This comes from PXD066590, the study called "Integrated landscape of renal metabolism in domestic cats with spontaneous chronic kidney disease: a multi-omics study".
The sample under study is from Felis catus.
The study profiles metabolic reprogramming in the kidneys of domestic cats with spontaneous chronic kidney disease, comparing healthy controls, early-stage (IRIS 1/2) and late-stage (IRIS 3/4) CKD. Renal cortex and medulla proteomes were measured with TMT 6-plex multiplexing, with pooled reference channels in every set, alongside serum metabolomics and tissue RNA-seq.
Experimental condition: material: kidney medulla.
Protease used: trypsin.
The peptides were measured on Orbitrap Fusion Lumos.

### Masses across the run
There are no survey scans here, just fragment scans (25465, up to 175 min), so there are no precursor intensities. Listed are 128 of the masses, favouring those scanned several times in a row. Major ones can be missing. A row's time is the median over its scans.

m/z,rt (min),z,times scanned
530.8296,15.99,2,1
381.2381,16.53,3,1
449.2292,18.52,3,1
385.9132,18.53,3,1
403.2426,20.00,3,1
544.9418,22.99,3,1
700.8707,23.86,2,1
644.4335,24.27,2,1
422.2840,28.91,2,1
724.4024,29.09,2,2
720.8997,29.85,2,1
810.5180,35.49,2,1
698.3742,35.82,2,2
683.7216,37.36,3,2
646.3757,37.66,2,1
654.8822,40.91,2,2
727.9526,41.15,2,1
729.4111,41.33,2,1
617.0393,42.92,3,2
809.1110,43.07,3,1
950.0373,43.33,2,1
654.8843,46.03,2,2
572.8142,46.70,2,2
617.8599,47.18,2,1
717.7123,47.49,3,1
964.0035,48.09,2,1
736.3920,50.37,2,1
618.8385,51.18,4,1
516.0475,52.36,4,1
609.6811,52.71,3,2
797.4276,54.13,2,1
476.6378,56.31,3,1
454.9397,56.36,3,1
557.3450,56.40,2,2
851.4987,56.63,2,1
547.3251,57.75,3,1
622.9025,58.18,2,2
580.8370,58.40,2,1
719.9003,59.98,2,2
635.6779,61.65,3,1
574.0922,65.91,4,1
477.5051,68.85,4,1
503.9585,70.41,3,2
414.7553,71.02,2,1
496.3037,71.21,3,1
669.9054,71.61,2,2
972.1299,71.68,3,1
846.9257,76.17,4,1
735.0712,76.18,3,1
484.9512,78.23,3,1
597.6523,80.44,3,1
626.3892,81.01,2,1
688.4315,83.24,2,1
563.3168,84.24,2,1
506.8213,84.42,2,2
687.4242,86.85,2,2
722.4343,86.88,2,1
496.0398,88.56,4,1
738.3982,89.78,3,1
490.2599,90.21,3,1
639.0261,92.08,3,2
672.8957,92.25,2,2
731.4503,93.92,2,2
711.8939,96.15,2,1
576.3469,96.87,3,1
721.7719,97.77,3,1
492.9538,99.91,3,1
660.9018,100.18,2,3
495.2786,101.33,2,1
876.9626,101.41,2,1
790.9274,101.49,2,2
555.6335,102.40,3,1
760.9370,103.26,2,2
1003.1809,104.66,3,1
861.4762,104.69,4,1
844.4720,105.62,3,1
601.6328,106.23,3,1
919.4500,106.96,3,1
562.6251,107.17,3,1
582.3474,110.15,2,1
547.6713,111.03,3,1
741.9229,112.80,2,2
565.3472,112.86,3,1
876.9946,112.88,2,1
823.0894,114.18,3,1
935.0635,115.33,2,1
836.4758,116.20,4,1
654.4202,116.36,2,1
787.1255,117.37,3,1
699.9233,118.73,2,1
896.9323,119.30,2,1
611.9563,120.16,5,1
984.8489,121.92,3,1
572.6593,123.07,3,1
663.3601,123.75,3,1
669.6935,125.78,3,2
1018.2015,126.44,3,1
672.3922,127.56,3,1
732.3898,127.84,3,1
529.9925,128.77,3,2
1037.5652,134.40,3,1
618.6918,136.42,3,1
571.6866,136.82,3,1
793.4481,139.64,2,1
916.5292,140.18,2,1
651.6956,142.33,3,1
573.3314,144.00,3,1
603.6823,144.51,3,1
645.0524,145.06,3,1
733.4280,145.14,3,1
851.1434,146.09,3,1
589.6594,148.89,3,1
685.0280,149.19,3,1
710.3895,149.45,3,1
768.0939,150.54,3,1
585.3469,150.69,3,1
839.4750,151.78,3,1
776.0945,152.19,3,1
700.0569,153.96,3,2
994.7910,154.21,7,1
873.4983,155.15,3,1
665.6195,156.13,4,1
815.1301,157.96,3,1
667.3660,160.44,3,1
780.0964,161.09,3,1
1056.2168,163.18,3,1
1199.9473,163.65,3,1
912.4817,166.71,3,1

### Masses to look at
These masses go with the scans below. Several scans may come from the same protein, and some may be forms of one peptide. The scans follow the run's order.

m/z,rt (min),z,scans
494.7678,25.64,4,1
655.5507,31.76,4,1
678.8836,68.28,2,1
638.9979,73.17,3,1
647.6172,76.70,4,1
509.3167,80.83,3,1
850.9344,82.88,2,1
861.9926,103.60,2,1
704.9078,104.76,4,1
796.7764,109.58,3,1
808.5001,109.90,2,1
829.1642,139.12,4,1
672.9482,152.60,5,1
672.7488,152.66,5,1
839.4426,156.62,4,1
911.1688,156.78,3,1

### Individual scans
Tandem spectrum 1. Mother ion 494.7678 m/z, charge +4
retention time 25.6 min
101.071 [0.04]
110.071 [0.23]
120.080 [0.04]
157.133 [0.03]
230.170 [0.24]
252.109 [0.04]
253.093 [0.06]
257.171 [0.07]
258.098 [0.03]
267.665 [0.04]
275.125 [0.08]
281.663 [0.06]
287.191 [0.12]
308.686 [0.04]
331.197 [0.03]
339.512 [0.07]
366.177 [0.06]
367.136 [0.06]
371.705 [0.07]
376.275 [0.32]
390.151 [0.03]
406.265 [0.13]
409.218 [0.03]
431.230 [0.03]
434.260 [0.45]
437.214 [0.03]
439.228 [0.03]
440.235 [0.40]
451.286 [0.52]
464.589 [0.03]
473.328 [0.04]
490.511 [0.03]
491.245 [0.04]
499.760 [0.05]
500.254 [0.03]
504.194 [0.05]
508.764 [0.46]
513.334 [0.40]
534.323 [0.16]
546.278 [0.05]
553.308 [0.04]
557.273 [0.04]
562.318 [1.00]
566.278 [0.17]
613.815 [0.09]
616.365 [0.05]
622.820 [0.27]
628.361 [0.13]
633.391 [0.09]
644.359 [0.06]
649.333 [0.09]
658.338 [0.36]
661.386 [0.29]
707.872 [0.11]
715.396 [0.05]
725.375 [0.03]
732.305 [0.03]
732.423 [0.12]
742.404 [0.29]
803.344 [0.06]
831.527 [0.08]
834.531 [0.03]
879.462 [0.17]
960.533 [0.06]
Explained peaks: 562.32 b3, 508.76 y6^2, 434.26 b2, 440.24 y5^2, 513.33 y2, 658.34 y9^2, 376.28 y1, 742.40 y4, 661.39 b4, 622.82 y8^2, 230.17 tag ion, 110.07 Imm-H, 566.28 y7^2, 879.46 y5, 534.32 a3, 406.27 a2, 628.36 y3, 732.42 b5, 287.19 b1, 707.87 y10^2, 633.39 a4, 613.82 y8-18^2, 649.33 y9-18^2, 275.13 HH internal, 257.17 y2^2, 339.51 y6^3, 371.71 y4^2, 253.09 DH internal, 366.18 LDH internal, 644.36 b4-17, 960.53 b7, 367.14 HND internal, 504.19 DHHN internal, 499.76 y6-18^2, 715.40 b5-17, 557.27 y7-18^2, 120.08 Imm-F, 252.11 HN internal, 101.07 Imm-Q, 437.21 ALDH internal, 431.23 y5-18^2, 500.25 y6-17^2, 725.38 y4-17, 490.51 parent-17^4, 439.23 y9^3, 390.15 DHH internal
Match: (+229.16)-GFQVALDHHNDHK(+229.16) (confidence 0.99)
From: Iron-responsive element-binding protein 1 (ACO1, A0ABI7X6T6)

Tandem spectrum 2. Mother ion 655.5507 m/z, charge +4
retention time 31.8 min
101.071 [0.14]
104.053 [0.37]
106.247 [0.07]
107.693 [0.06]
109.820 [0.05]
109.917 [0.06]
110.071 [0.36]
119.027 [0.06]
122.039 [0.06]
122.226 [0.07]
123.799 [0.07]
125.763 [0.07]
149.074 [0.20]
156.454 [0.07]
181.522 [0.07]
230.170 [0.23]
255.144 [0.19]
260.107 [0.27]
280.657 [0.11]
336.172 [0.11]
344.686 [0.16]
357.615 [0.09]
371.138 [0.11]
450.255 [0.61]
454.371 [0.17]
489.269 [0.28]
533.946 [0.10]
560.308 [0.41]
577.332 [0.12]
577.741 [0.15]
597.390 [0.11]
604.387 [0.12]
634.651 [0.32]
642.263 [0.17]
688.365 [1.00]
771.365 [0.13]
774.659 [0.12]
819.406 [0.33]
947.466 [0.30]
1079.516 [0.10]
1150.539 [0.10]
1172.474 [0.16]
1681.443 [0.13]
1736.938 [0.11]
Explained peaks: 688.37 b4, 560.31 b3, 104.05 Imm-M, 110.07 Imm-H, 819.41 b5, 947.47 b6, 489.27 b2, 260.11 QM internal, 230.17 tag ion, 255.14 y2, 642.26 y14-17^2, 1172.47 y13, 577.74 y13-18^2, 101.07 Imm-Q, 771.37 y8
Match: (+229.16)-MQAQMQMQLQGGDGDGGAHGHHV (confidence 0.90)
From: Septin (SEPTIN2, A0ABI7XG04)

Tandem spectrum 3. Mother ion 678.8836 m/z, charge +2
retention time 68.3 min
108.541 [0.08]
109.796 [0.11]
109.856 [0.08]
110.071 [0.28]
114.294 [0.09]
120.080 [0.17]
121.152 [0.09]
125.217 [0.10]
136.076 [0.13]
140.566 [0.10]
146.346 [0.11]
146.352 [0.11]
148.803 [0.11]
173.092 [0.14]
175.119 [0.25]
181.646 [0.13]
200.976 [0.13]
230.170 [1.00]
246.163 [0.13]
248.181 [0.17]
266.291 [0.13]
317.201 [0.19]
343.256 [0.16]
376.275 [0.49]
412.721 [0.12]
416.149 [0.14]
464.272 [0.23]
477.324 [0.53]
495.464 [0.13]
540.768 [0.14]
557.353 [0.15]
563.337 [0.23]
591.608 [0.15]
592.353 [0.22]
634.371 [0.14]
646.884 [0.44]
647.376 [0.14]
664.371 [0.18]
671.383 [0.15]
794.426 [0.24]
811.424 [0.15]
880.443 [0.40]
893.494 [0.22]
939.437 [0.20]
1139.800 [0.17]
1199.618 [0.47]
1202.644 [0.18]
Explained peaks: 230.17 tag ion, 477.32 y2, 376.28 y1, 880.44 b6, 794.43 y5, 464.27 b2, 563.34 b3, 592.35 y3, 893.49 y6, 317.20 b1, 120.08 Imm-F, 634.37 b4
Match: (+229.16)-SFVAMDTK(+229.16) (confidence 0.99)
From: VWFA domain-containing protein (VWA8, A0ABI7Y807)

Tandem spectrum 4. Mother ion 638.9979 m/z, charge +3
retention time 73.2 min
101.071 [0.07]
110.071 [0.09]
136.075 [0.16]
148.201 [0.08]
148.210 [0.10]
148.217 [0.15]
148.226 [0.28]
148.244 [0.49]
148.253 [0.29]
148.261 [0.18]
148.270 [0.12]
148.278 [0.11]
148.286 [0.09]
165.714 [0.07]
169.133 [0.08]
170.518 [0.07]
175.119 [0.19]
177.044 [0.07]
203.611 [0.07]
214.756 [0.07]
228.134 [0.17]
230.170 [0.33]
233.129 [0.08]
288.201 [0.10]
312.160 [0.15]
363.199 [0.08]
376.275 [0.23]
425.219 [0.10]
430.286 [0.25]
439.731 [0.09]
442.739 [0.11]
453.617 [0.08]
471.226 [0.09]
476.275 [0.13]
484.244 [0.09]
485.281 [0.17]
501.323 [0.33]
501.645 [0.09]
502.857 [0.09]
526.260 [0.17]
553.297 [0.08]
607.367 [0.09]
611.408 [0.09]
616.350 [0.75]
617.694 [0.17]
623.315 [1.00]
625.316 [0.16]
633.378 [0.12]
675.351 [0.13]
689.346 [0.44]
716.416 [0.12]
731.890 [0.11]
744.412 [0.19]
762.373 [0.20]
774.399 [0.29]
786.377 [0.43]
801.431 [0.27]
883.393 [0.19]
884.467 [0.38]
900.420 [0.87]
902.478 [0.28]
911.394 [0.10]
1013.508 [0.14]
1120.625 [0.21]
Explained peaks: 623.32 y5, 900.42 y7, 616.35 b4, 786.38 y6, 884.47 b7-18, 501.32 b3, 230.17 tag ion, 902.48 b7, 801.43 b6, 430.29 b2, 175.12 y1, 744.41 b5, 883.39 y7-17, 228.13 IN internal, 526.26 y4, 136.08 Imm-Y, 312.16 y5^2, 1013.51 y8, 716.42 a5, 363.20 y3, 101.07 Imm-Q
Match: (+229.16)-SLADQGTINYPYSTR (confidence 0.99)
From: VWFA domain-containing protein (VWA8, A0ABI7Y807)

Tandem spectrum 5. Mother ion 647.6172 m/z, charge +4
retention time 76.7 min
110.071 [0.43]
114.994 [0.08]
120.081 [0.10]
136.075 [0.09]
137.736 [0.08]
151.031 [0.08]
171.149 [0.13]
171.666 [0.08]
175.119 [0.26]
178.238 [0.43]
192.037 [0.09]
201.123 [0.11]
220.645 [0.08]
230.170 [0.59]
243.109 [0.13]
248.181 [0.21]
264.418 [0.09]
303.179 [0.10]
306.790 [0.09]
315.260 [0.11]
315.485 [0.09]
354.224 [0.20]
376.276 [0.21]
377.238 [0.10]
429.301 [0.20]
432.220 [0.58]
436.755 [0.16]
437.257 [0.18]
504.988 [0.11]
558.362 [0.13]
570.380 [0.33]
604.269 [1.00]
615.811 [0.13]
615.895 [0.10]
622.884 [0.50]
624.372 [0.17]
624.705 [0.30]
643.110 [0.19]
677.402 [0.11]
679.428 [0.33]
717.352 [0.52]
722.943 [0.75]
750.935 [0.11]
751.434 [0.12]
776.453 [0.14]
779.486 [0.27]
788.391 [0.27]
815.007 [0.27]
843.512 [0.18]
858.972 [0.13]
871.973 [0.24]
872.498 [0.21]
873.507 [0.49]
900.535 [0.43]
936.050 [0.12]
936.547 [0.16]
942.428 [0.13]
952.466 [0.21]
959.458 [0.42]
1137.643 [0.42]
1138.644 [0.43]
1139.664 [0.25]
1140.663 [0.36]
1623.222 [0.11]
Explained peaks: 604.27 y6, 722.94 b9^2, 230.17 tag ion, 432.22 y4, 717.35 y7, 622.88 b7^2, 900.54 b13^2, 959.46 y10, 679.43 b8^2, 624.71 b14^3 iso1, 815.01 b11^2, 788.39 y8, 779.49 b10^2, 175.12 y1, 429.30 b2, 643.11 parent-18^4, 843.51 b12^2, 624.37 b14^3, 936.55 b14^2 iso1, 942.43 y10-17, 615.81 y13^2, 558.36 b6^2, 243.11 AGN internal, 936.05 b14^2, 201.12 SL internal, 303.18 y3
Match: AK(+229.16)ESLK(+229.16)ELSLAGNALGDEGAR (confidence 0.99)
From: Ribonuclease inhibitor (RNH1, A0ABI7W5Q9)

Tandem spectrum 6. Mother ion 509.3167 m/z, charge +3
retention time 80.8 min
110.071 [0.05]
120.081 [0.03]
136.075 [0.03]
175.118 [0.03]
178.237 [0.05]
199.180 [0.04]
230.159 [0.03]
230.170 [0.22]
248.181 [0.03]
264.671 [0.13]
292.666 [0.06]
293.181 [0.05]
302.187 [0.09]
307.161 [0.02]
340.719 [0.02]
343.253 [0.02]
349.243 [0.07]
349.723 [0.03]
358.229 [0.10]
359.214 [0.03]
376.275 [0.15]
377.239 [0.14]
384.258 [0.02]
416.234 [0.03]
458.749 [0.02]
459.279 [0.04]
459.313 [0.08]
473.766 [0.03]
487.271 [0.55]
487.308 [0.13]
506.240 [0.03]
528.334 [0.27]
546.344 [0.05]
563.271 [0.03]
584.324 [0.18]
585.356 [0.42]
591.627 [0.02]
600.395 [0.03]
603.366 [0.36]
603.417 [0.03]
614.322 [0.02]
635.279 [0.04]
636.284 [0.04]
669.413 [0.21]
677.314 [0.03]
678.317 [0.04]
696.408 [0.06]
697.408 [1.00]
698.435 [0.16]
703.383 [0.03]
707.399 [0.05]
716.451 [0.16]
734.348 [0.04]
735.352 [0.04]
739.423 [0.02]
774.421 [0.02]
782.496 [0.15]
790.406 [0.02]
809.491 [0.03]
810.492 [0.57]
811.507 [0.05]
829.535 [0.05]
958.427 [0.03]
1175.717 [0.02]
Explained peaks: none
Match: unassigned

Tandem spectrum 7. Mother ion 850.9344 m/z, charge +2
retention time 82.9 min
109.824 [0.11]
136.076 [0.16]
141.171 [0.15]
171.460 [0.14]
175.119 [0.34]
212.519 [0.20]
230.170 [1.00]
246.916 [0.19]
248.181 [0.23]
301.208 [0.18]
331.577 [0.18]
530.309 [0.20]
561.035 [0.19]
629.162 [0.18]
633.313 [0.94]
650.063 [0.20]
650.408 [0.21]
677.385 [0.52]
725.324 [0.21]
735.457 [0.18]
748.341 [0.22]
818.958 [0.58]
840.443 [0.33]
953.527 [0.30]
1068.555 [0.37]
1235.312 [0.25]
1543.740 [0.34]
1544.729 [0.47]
Explained peaks: 230.17 tag ion, 633.31 y5, 677.39 b5, 1068.56 b8, 175.12 y1, 840.44 b6, 953.53 b7, 748.34 y6, 530.31 b4, 301.21 b1, 136.08 Imm-Y
Match: (+229.16)-AGTAFYIDQC(+57.02)AVR (confidence 0.99)
From: VWFA domain-containing protein (VWA8, A0ABI7Y807)

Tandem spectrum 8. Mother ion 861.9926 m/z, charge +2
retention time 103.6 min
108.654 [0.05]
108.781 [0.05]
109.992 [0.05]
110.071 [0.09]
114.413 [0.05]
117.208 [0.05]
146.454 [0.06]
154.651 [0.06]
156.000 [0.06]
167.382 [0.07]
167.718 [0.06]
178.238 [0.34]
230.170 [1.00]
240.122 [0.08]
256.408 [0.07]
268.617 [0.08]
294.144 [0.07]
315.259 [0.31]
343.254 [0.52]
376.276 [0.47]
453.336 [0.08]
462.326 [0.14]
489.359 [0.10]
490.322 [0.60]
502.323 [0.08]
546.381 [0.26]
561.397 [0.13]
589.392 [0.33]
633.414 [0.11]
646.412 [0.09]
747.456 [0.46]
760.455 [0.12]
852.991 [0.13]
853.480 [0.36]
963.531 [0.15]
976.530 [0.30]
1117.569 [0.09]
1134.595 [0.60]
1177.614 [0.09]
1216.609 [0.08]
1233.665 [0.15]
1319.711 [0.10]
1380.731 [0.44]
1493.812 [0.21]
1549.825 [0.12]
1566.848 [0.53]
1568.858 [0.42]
Explained peaks: 230.17 tag ion, 490.32 b2, 1134.60 y9, 343.25 b1, 376.28 y1, 747.46 y5, 1380.73 y11, 853.48 parent-17^2, 589.39 b3, 315.26 a1, 976.53 b7, 546.38 y3, 1233.67 y10, 963.53 y7, 462.33 a2, 852.99 parent-18^2, 561.40 a3, 760.46 b5, 633.41 y4, 489.36 y2, 1177.61 b9, 646.41 b4, 1117.57 y9-17, 1216.61 b10-18
Match: (+229.16)-LFVGNTDNSGLK(+229.16) (confidence 0.99)
From: Milk fat globule EGF and factor V/VIII domain containing (MFGE8, A0ABI7YUF9)

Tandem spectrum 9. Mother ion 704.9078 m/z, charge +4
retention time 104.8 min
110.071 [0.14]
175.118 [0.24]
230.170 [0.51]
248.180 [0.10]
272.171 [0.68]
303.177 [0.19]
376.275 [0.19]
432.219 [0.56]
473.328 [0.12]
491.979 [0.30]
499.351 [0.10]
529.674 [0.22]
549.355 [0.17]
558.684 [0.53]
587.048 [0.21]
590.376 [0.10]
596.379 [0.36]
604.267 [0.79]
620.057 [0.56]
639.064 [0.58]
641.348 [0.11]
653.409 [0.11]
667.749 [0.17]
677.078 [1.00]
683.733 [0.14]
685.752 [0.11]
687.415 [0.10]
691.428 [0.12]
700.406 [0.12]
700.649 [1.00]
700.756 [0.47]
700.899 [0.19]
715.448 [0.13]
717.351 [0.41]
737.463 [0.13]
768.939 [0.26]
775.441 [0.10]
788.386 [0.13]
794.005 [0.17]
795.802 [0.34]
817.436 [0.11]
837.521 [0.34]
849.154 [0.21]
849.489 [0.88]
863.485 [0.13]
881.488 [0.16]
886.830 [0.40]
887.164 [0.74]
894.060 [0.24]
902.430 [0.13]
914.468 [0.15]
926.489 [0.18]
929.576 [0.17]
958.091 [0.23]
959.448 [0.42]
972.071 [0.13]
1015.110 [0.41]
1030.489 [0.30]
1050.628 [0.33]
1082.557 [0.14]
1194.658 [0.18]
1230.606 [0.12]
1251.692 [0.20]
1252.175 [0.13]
Relative to scan 5, the neutral mass is about 229.16 Da heavier. Recurring here: that scan's y1, y3, y4, y6, y7, y8 and y10. Shifted by that mass, divided by the ion's charge: that scan's b7^2 to 737.46, b8^2 to 794.01, b9^2 to 837.52, b10^2 to 894.06, b11^2 to 929.58.
Explained peaks: 677.08 b13^3, 700.65 parent-17^4, 604.27 y6, 639.06 b12^3, 432.22 y4, 620.06 b11^3, 558.68 b9^3, 230.17 tag ion, 700.76 b14^3, 959.45 y10, 717.35 y7, 1015.11 b13^2, 596.38 b10^3, 795.80 b17^3, 837.52 b9^2, 1050.63 b14^2, 491.98 b7^3, 1030.49 y11, 175.12 y1, 894.06 b10^2, 958.09 b12^2, 529.67 b8^3, 700.90 parent-17^4 iso1, 303.18 y3, 794.01 b8^2, 929.58 b11^2, 737.46 b7^2, 902.43 y9, 788.39 y8, 700.41 parent-18^4, 1230.61 y13
Match: (+229.16)-AK(+229.16)ESLK(+229.16)ELSLAGNALGDEGAR (confidence 0.99)
From: Ribonuclease inhibitor (RNH1, A0ABI7W5Q9)

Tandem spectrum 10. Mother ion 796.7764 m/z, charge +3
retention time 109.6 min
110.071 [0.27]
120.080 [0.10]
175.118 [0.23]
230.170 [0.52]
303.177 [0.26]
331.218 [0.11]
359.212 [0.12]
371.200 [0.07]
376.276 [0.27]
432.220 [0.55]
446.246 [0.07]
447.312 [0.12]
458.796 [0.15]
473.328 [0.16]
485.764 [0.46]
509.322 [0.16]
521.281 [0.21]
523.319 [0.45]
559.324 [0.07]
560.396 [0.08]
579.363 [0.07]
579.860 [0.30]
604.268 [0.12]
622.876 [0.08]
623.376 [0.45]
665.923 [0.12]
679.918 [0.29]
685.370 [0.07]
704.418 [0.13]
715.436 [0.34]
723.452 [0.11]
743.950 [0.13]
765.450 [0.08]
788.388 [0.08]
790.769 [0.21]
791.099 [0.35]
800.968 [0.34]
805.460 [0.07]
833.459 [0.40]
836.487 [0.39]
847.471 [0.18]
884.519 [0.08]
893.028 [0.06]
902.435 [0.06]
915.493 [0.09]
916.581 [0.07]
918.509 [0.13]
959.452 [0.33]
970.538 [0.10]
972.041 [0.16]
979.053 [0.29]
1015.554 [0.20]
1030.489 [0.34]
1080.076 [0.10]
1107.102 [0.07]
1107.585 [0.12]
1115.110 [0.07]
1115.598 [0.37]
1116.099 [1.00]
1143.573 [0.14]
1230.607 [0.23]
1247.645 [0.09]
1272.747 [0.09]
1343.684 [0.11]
Compared with scan 5, the neutral mass is about 199.13 Da lighter. Recurring here: scan 5's y1, y3, y4, y6, y8 and y10. Moved by the same mass, divided by the ion's charge: that scan's b6^2 to 458.80 (b4^2 here), b7^2 to 523.32 (b5^2 here), b8^2 to 579.86 (b6^2 here), b9^2 to 623.38 (b7^2 here), b10^2 to 679.92 (b8^2 here).
Explained peaks: 432.22 y4, 230.17 tag ion, 523.32 b5^2, 623.38 b7^2, 836.49 b12^2, 791.10 parent-17^3, 1030.49 y11, 800.97 b11^2, 715.44 b9^2, 959.45 y10, 579.86 b6^2, 679.92 b8^2, 979.05 b15^2, 303.18 y3, 1230.61 y13, 175.12 y1, 790.77 parent-18^3, 1015.55 y18^2, 972.04 y17^2, 458.80 b4^2, 1143.57 y12, 743.95 b10^2, 359.21 b1, 604.27 y6, 1343.68 y14, 331.22 a1, 970.54 b15-17^2, 915.49 y16^2, 884.52 b13-17^2, 788.39 y8, 446.25 b2, 559.32 b3, 916.58 b4, 902.44 y9, 893.03 b13^2
Match: (+229.16)-ESLK(+229.16)ELSLAGNALGDEGAR (confidence 0.99)
From: Ribonuclease inhibitor (RNH1, A0ABI7W5Q9)

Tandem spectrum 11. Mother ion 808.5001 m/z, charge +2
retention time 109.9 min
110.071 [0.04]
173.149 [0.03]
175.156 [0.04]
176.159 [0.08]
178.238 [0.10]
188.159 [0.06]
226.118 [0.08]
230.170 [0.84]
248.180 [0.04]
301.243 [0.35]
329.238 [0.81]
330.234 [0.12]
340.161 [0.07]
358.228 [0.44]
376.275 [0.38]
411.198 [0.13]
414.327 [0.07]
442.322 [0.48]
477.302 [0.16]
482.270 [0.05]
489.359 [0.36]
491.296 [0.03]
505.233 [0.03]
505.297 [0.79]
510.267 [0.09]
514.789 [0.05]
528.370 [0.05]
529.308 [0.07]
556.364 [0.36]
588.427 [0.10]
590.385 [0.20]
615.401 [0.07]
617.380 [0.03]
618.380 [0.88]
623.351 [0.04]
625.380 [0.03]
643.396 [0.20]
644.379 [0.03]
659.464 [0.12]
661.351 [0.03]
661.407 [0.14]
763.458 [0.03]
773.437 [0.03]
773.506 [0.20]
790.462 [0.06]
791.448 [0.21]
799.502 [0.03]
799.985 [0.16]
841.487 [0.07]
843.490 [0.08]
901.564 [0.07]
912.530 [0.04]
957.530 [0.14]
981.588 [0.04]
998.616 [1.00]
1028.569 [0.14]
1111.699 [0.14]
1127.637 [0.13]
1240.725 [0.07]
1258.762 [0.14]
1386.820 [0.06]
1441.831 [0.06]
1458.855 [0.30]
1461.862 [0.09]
Explained peaks: 998.62 y7, 618.38 b3, 230.17 tag ion, 505.30 b2, 358.23 b1, 376.28 y1, 489.36 y2, 773.51 y5, 590.39 a3, 477.30 a2, 799.99 parent-17^2, 1111.70 y8, 1028.57 b7, 1258.76 y9, 957.53 b6, 1127.64 b8, 411.20 PQNA internal, 659.46 y4, 330.23 a1, 588.43 y3, 510.27 PQNAV internal, 226.12 PQ internal, 843.49 b5, 1240.73 b9, 340.16 PQN internal, 901.56 y6, 981.59 y7-17, 623.35 PQNAVL internal, 491.30 y7-17^2
Match: (+229.16)-QFLPQNAVLK(+229.16) (confidence 0.99)
From: Lipase A, lysosomal acid type (LIPA, A0ABI7WC50)

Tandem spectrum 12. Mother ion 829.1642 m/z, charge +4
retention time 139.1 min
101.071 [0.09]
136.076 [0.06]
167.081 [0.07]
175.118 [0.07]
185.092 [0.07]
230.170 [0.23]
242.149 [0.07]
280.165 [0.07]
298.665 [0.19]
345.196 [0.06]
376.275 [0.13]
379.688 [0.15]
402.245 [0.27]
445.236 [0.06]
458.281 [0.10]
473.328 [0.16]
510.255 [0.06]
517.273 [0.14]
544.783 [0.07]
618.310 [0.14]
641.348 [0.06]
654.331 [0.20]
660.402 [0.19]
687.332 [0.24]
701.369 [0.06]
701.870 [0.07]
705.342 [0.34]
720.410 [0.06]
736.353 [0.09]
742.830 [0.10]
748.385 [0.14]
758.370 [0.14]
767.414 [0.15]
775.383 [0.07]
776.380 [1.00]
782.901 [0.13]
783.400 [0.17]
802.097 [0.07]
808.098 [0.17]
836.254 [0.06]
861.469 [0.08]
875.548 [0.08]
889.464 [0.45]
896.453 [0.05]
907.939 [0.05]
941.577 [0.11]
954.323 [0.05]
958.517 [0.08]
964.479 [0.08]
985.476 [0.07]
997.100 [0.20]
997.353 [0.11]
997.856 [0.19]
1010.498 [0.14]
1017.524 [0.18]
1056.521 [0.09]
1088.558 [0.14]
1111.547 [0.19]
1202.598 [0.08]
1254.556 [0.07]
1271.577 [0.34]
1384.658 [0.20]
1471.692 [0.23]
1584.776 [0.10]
Explained peaks: 776.38 b5, 889.46 b6, 705.34 b4, 1271.58 y11, 402.25 y4, 687.33 b4-18, 230.17 tag ion, 1471.69 y13, 654.33 y6, 1384.66 y12, 1111.55 y10, 1017.52 b7, 767.41 y7, 758.37 b5-18, 1010.50 y9, 748.39 a5, 517.27 y5, 1088.56 b8, 618.31 b3, 458.28 b2, 1584.78 y14, 1056.52 y19^2, 101.07 Imm-Q, 736.35 y13^2, 861.47 a6, 1202.60 b9, 964.48 y17^2, 185.09 PS internal, 167.08 PS-18 internal, 242.15 LQ internal, 175.12 y1, 1254.56 y11-17, 641.35 PSLTEL internal, 345.20 b1, 896.45 y8, 907.94 y16^2
Match: (+229.16)-DIC(+57.02)SALQANPSLTELSLC(+57.02)TNELHDAGVR (confidence 0.99)
From: Ribonuclease inhibitor (RNH1, A0ABI7W5Q9)

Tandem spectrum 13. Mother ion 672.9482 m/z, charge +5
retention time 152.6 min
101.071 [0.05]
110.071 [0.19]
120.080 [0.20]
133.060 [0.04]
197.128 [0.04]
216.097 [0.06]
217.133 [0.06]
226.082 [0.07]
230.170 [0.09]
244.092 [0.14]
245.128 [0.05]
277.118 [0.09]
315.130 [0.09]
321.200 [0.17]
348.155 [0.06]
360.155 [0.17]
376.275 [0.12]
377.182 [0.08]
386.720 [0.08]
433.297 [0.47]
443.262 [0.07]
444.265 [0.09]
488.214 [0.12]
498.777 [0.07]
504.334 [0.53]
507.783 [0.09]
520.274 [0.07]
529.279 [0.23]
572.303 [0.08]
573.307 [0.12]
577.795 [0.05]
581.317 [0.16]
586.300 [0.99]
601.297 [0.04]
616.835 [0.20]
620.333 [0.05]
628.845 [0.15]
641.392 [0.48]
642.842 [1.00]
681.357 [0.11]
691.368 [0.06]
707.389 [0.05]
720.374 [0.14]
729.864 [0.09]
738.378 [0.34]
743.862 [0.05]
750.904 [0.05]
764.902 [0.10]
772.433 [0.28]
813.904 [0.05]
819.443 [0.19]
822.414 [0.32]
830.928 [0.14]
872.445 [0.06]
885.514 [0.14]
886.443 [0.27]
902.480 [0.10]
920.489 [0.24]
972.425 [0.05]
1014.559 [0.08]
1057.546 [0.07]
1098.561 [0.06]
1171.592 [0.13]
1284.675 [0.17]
Explained peaks: 642.84 b9^2, 586.30 b8^2, 504.33 y3, 641.39 y4, 433.30 y2, 738.38 y11^2, 822.41 b12^2, 772.43 y5, 886.44 b13^2, 920.49 b6, 529.28 b7^2, 120.08 Imm-F, 616.84 y9^2, 110.07 Imm-H, 819.44 b5, 321.20 y4^2, 360.16 PFD internal, 1284.68 b9, 581.32 y8^2, 720.37 b4, 244.09 DQ internal, 885.51 y6, 1171.59 b8, 488.21 PFDQ internal, 376.28 y1, 573.31 b3, 681.36 y10^2, 902.48 b6-18, 764.90 b11^2, 230.17 tag ion, 277.12 EF internal, 444.27 b2, 315.13 NEA internal, 729.86 y11-17^2, 507.78 y7^2, 1014.56 y7, 386.72 y5^2, 1057.55 b7, 443.26 y6^2, 520.27 b7-18^2, 498.78 y7-18^2, 691.37 b10^2, 348.16 EAF internal, 217.13 PF-28 internal, 216.10 DQ-28 internal, 101.07 Imm-Q, 245.13 PF internal, 813.90 b12-17^2, 601.30 PFDQI internal
Match: (+229.16)-VDEFVTHNLPFDQINEAFELMHAGK(+229.16) with an M+1 precursor (confidence 0.99)
From: S-(hydroxymethyl)glutathione dehydrogenase (ADH5, A0ABI7ZZ88)

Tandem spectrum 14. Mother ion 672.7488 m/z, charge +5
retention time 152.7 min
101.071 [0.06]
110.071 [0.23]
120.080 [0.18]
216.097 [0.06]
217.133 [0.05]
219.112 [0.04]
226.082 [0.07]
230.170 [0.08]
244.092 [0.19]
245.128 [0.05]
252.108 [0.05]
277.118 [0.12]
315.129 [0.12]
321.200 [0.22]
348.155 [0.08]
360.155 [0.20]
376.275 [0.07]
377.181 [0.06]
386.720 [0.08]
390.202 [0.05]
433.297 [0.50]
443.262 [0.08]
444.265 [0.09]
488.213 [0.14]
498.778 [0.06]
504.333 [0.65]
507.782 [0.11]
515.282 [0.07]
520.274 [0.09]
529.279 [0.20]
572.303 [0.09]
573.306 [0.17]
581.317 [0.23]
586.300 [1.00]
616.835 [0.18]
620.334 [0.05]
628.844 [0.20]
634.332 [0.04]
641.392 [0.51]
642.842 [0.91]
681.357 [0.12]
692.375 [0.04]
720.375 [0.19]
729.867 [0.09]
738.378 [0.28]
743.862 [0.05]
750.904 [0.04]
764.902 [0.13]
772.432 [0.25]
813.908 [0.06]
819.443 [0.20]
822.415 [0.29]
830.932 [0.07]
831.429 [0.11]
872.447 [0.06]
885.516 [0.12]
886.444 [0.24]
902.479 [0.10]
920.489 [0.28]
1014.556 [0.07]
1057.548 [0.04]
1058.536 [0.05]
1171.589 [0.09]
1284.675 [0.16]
Explained peaks: 586.30 b8^2, 642.84 b9^2, 504.33 y3, 641.39 y4, 433.30 y2, 822.42 b12^2, 920.49 b6, 738.38 y11^2, 772.43 y5, 886.44 b13^2, 110.07 Imm-H, 581.32 y8^2, 321.20 y4^2, 360.16 PFD internal, 819.44 b5, 529.28 b7^2, 244.09 DQ internal, 720.38 b4, 120.08 Imm-F, 616.84 y9^2, 573.31 b3, 1284.68 b9, 488.21 PFDQ internal, 764.90 b11^2, 885.52 y6, 315.13 NEA internal, 277.12 EF internal, 681.36 y10^2, 507.78 y7^2, 902.48 b6-18, 444.27 b2, 729.87 y11-17^2, 520.27 b7-18^2, 1171.59 b8, 443.26 y6^2, 230.17 tag ion, 348.16 EAF internal, 386.72 y5^2, 376.28 y1, 1014.56 y7, 216.10 DQ-28 internal, 101.07 Imm-Q, 498.78 y7-18^2, 813.91 b12-17^2, 245.13 PF internal, 217.13 PF-28 internal, 252.11 HN internal, 390.20 FEL internal, 1057.55 b7, 634.33 b9-17^2, 219.11 AF internal
Match: (+229.16)-VDEFVTHNLPFDQINEAFELMHAGK(+229.16) (confidence 0.99)
From: S-(hydroxymethyl)glutathione dehydrogenase (ADH5, A0ABI7ZZ88)

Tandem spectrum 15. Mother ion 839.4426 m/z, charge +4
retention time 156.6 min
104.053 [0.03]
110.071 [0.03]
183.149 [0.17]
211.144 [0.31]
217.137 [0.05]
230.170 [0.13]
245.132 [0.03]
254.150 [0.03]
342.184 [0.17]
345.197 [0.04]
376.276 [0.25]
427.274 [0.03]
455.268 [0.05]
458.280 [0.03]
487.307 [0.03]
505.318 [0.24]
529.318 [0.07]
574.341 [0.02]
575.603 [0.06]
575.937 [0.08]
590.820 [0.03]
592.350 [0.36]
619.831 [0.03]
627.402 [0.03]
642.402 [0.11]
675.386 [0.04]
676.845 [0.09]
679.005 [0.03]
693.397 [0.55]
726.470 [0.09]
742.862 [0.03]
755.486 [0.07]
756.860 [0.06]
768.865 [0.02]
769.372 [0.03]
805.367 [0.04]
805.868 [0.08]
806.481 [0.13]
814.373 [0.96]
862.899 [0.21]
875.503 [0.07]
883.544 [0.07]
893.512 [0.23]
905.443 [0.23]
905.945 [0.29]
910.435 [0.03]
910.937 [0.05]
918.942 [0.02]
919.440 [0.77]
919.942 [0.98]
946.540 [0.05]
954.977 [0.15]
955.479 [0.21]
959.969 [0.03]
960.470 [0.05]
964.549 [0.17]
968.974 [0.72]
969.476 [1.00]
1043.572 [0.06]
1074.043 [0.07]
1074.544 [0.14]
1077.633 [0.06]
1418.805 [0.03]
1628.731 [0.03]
Explained peaks: 969.48 b15^2 iso1, 919.94 b14^2 iso1, 814.37 b12^2, 919.44 b14^2, 968.97 b15^2, 693.40 y4, 592.35 y3, 211.14 PL internal, 376.28 y1, 505.32 y2, 893.51 y6, 862.90 b13^2, 342.18 PLM internal, 964.55 y7, 183.15 PL-28 internal, 1074.54 b17^2 iso1, 806.48 y5, 230.17 tag ion, 642.40 b4, 676.85 b10^2, 805.87 b12-18^2 iso1, 883.54 b6, 529.32 b3, 875.50 y6-18, 755.49 b5, 1074.04 b17^2, 1043.57 b7, 756.86 b11^2, 1077.63 y8, 910.94 b14-18^2 iso1, 217.14 LM-28 internal, 960.47 b15-17^2, 455.27 PLMI internal, 946.54 y7-18, 805.37 b12-18^2, 675.39 y4-18, 345.20 b1, 104.05 Imm-M, 910.44 b14-18^2, 245.13 LM internal, 590.82 b8^2, 487.31 y2-18, 110.07 Imm-H, 458.28 b2, 1418.81 y11, 959.97 b15-18^2, 574.34 y3-18
Match: (+229.16)-DIAILQC(+57.02)HGDC(+57.02)DPLVPLMIASLTSEK(+229.16) (confidence 0.99)
From: Acyl-protein thioesterase 1 (PCBP3, A0ABI7Y4P1)

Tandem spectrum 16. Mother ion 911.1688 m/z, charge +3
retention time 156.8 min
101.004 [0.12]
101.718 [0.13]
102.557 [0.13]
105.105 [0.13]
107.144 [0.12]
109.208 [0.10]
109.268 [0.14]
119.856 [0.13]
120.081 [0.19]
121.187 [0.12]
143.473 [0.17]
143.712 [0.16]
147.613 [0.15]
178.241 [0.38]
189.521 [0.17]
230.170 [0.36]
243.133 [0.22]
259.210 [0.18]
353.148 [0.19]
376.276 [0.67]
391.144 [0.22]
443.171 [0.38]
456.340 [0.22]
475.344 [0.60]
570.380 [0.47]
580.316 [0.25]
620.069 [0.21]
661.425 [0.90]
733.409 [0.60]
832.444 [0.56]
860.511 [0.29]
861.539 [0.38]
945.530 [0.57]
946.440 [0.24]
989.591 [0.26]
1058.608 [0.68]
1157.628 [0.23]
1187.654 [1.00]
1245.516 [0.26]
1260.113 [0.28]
Explained peaks: 1187.65 b8, 661.43 y3, 1058.61 b7, 376.28 y1, 475.34 y2, 945.53 b6, 832.44 b5, 861.54 y5, 443.17 PGC(+57.02)Q internal, 230.17 tag ion, 989.59 y6, 456.34 b2, 243.13 LE internal
Match: (+229.16)-LLC(+57.02)ESLLEPGC(+57.02)QLQSLWVK(+229.16) (confidence 0.99)
From: Ribonuclease inhibitor (RNH1, A0ABI7W5Q9)

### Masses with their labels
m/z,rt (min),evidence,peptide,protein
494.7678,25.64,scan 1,(+229.16)-GFQVALDHHNDHK(+229.16),ACO1
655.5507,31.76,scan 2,(+229.16)-MQAQMQMQLQGGDGDGGAHGHHV,SEPTIN2
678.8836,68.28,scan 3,(+229.16)-SFVAMDTK(+229.16),VWA8
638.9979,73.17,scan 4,(+229.16)-SLADQGTINYPYSTR,VWA8
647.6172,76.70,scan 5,AK(+229.16)ESLK(+229.16)ELSLAGNALGDEGAR,RNH1
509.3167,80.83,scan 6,not assigned,-
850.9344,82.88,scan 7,(+229.16)-AGTAFYIDQC(+57.02)AVR,VWA8
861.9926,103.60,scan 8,(+229.16)-LFVGNTDNSGLK(+229.16),MFGE8
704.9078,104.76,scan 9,(+229.16)-AK(+229.16)ESLK(+229.16)ELSLAGNALGDEGAR,RNH1
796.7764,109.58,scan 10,(+229.16)-ESLK(+229.16)ELSLAGNALGDEGAR,RNH1
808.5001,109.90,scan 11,(+229.16)-QFLPQNAVLK(+229.16),LIPA
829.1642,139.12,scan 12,(+229.16)-DIC(+57.02)SALQANPSLTELSLC(+57.02)TNELHDAGVR,RNH1
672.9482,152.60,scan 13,(+229.16)-VDEFVTHNLPFDQINEAFELMHAGK(+229.16) with an M+1 precursor,ADH5
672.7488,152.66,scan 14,(+229.16)-VDEFVTHNLPFDQINEAFELMHAGK(+229.16),ADH5
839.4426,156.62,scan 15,(+229.16)-DIAILQC(+57.02)HGDC(+57.02)DPLVPLMIASLTSEK(+229.16),PCBP3
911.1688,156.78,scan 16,(+229.16)-LLC(+57.02)ESLLEPGC(+57.02)QLQSLWVK(+229.16),RNH1

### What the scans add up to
- Scans 3, 4 and 7: 3 peptides of VWFA domain-containing protein (VWA8, A0ABI7Y807). These scans cover residues 153-165, 964-978 and 1881-1888 of its 1906 residues.
- Scans 5, 9, 10, 12 and 16: 4 peptides of Ribonuclease inhibitor (RNH1, A0ABI7W5Q9). These scans cover residues 85-112 and 320-359 of its 499 residues.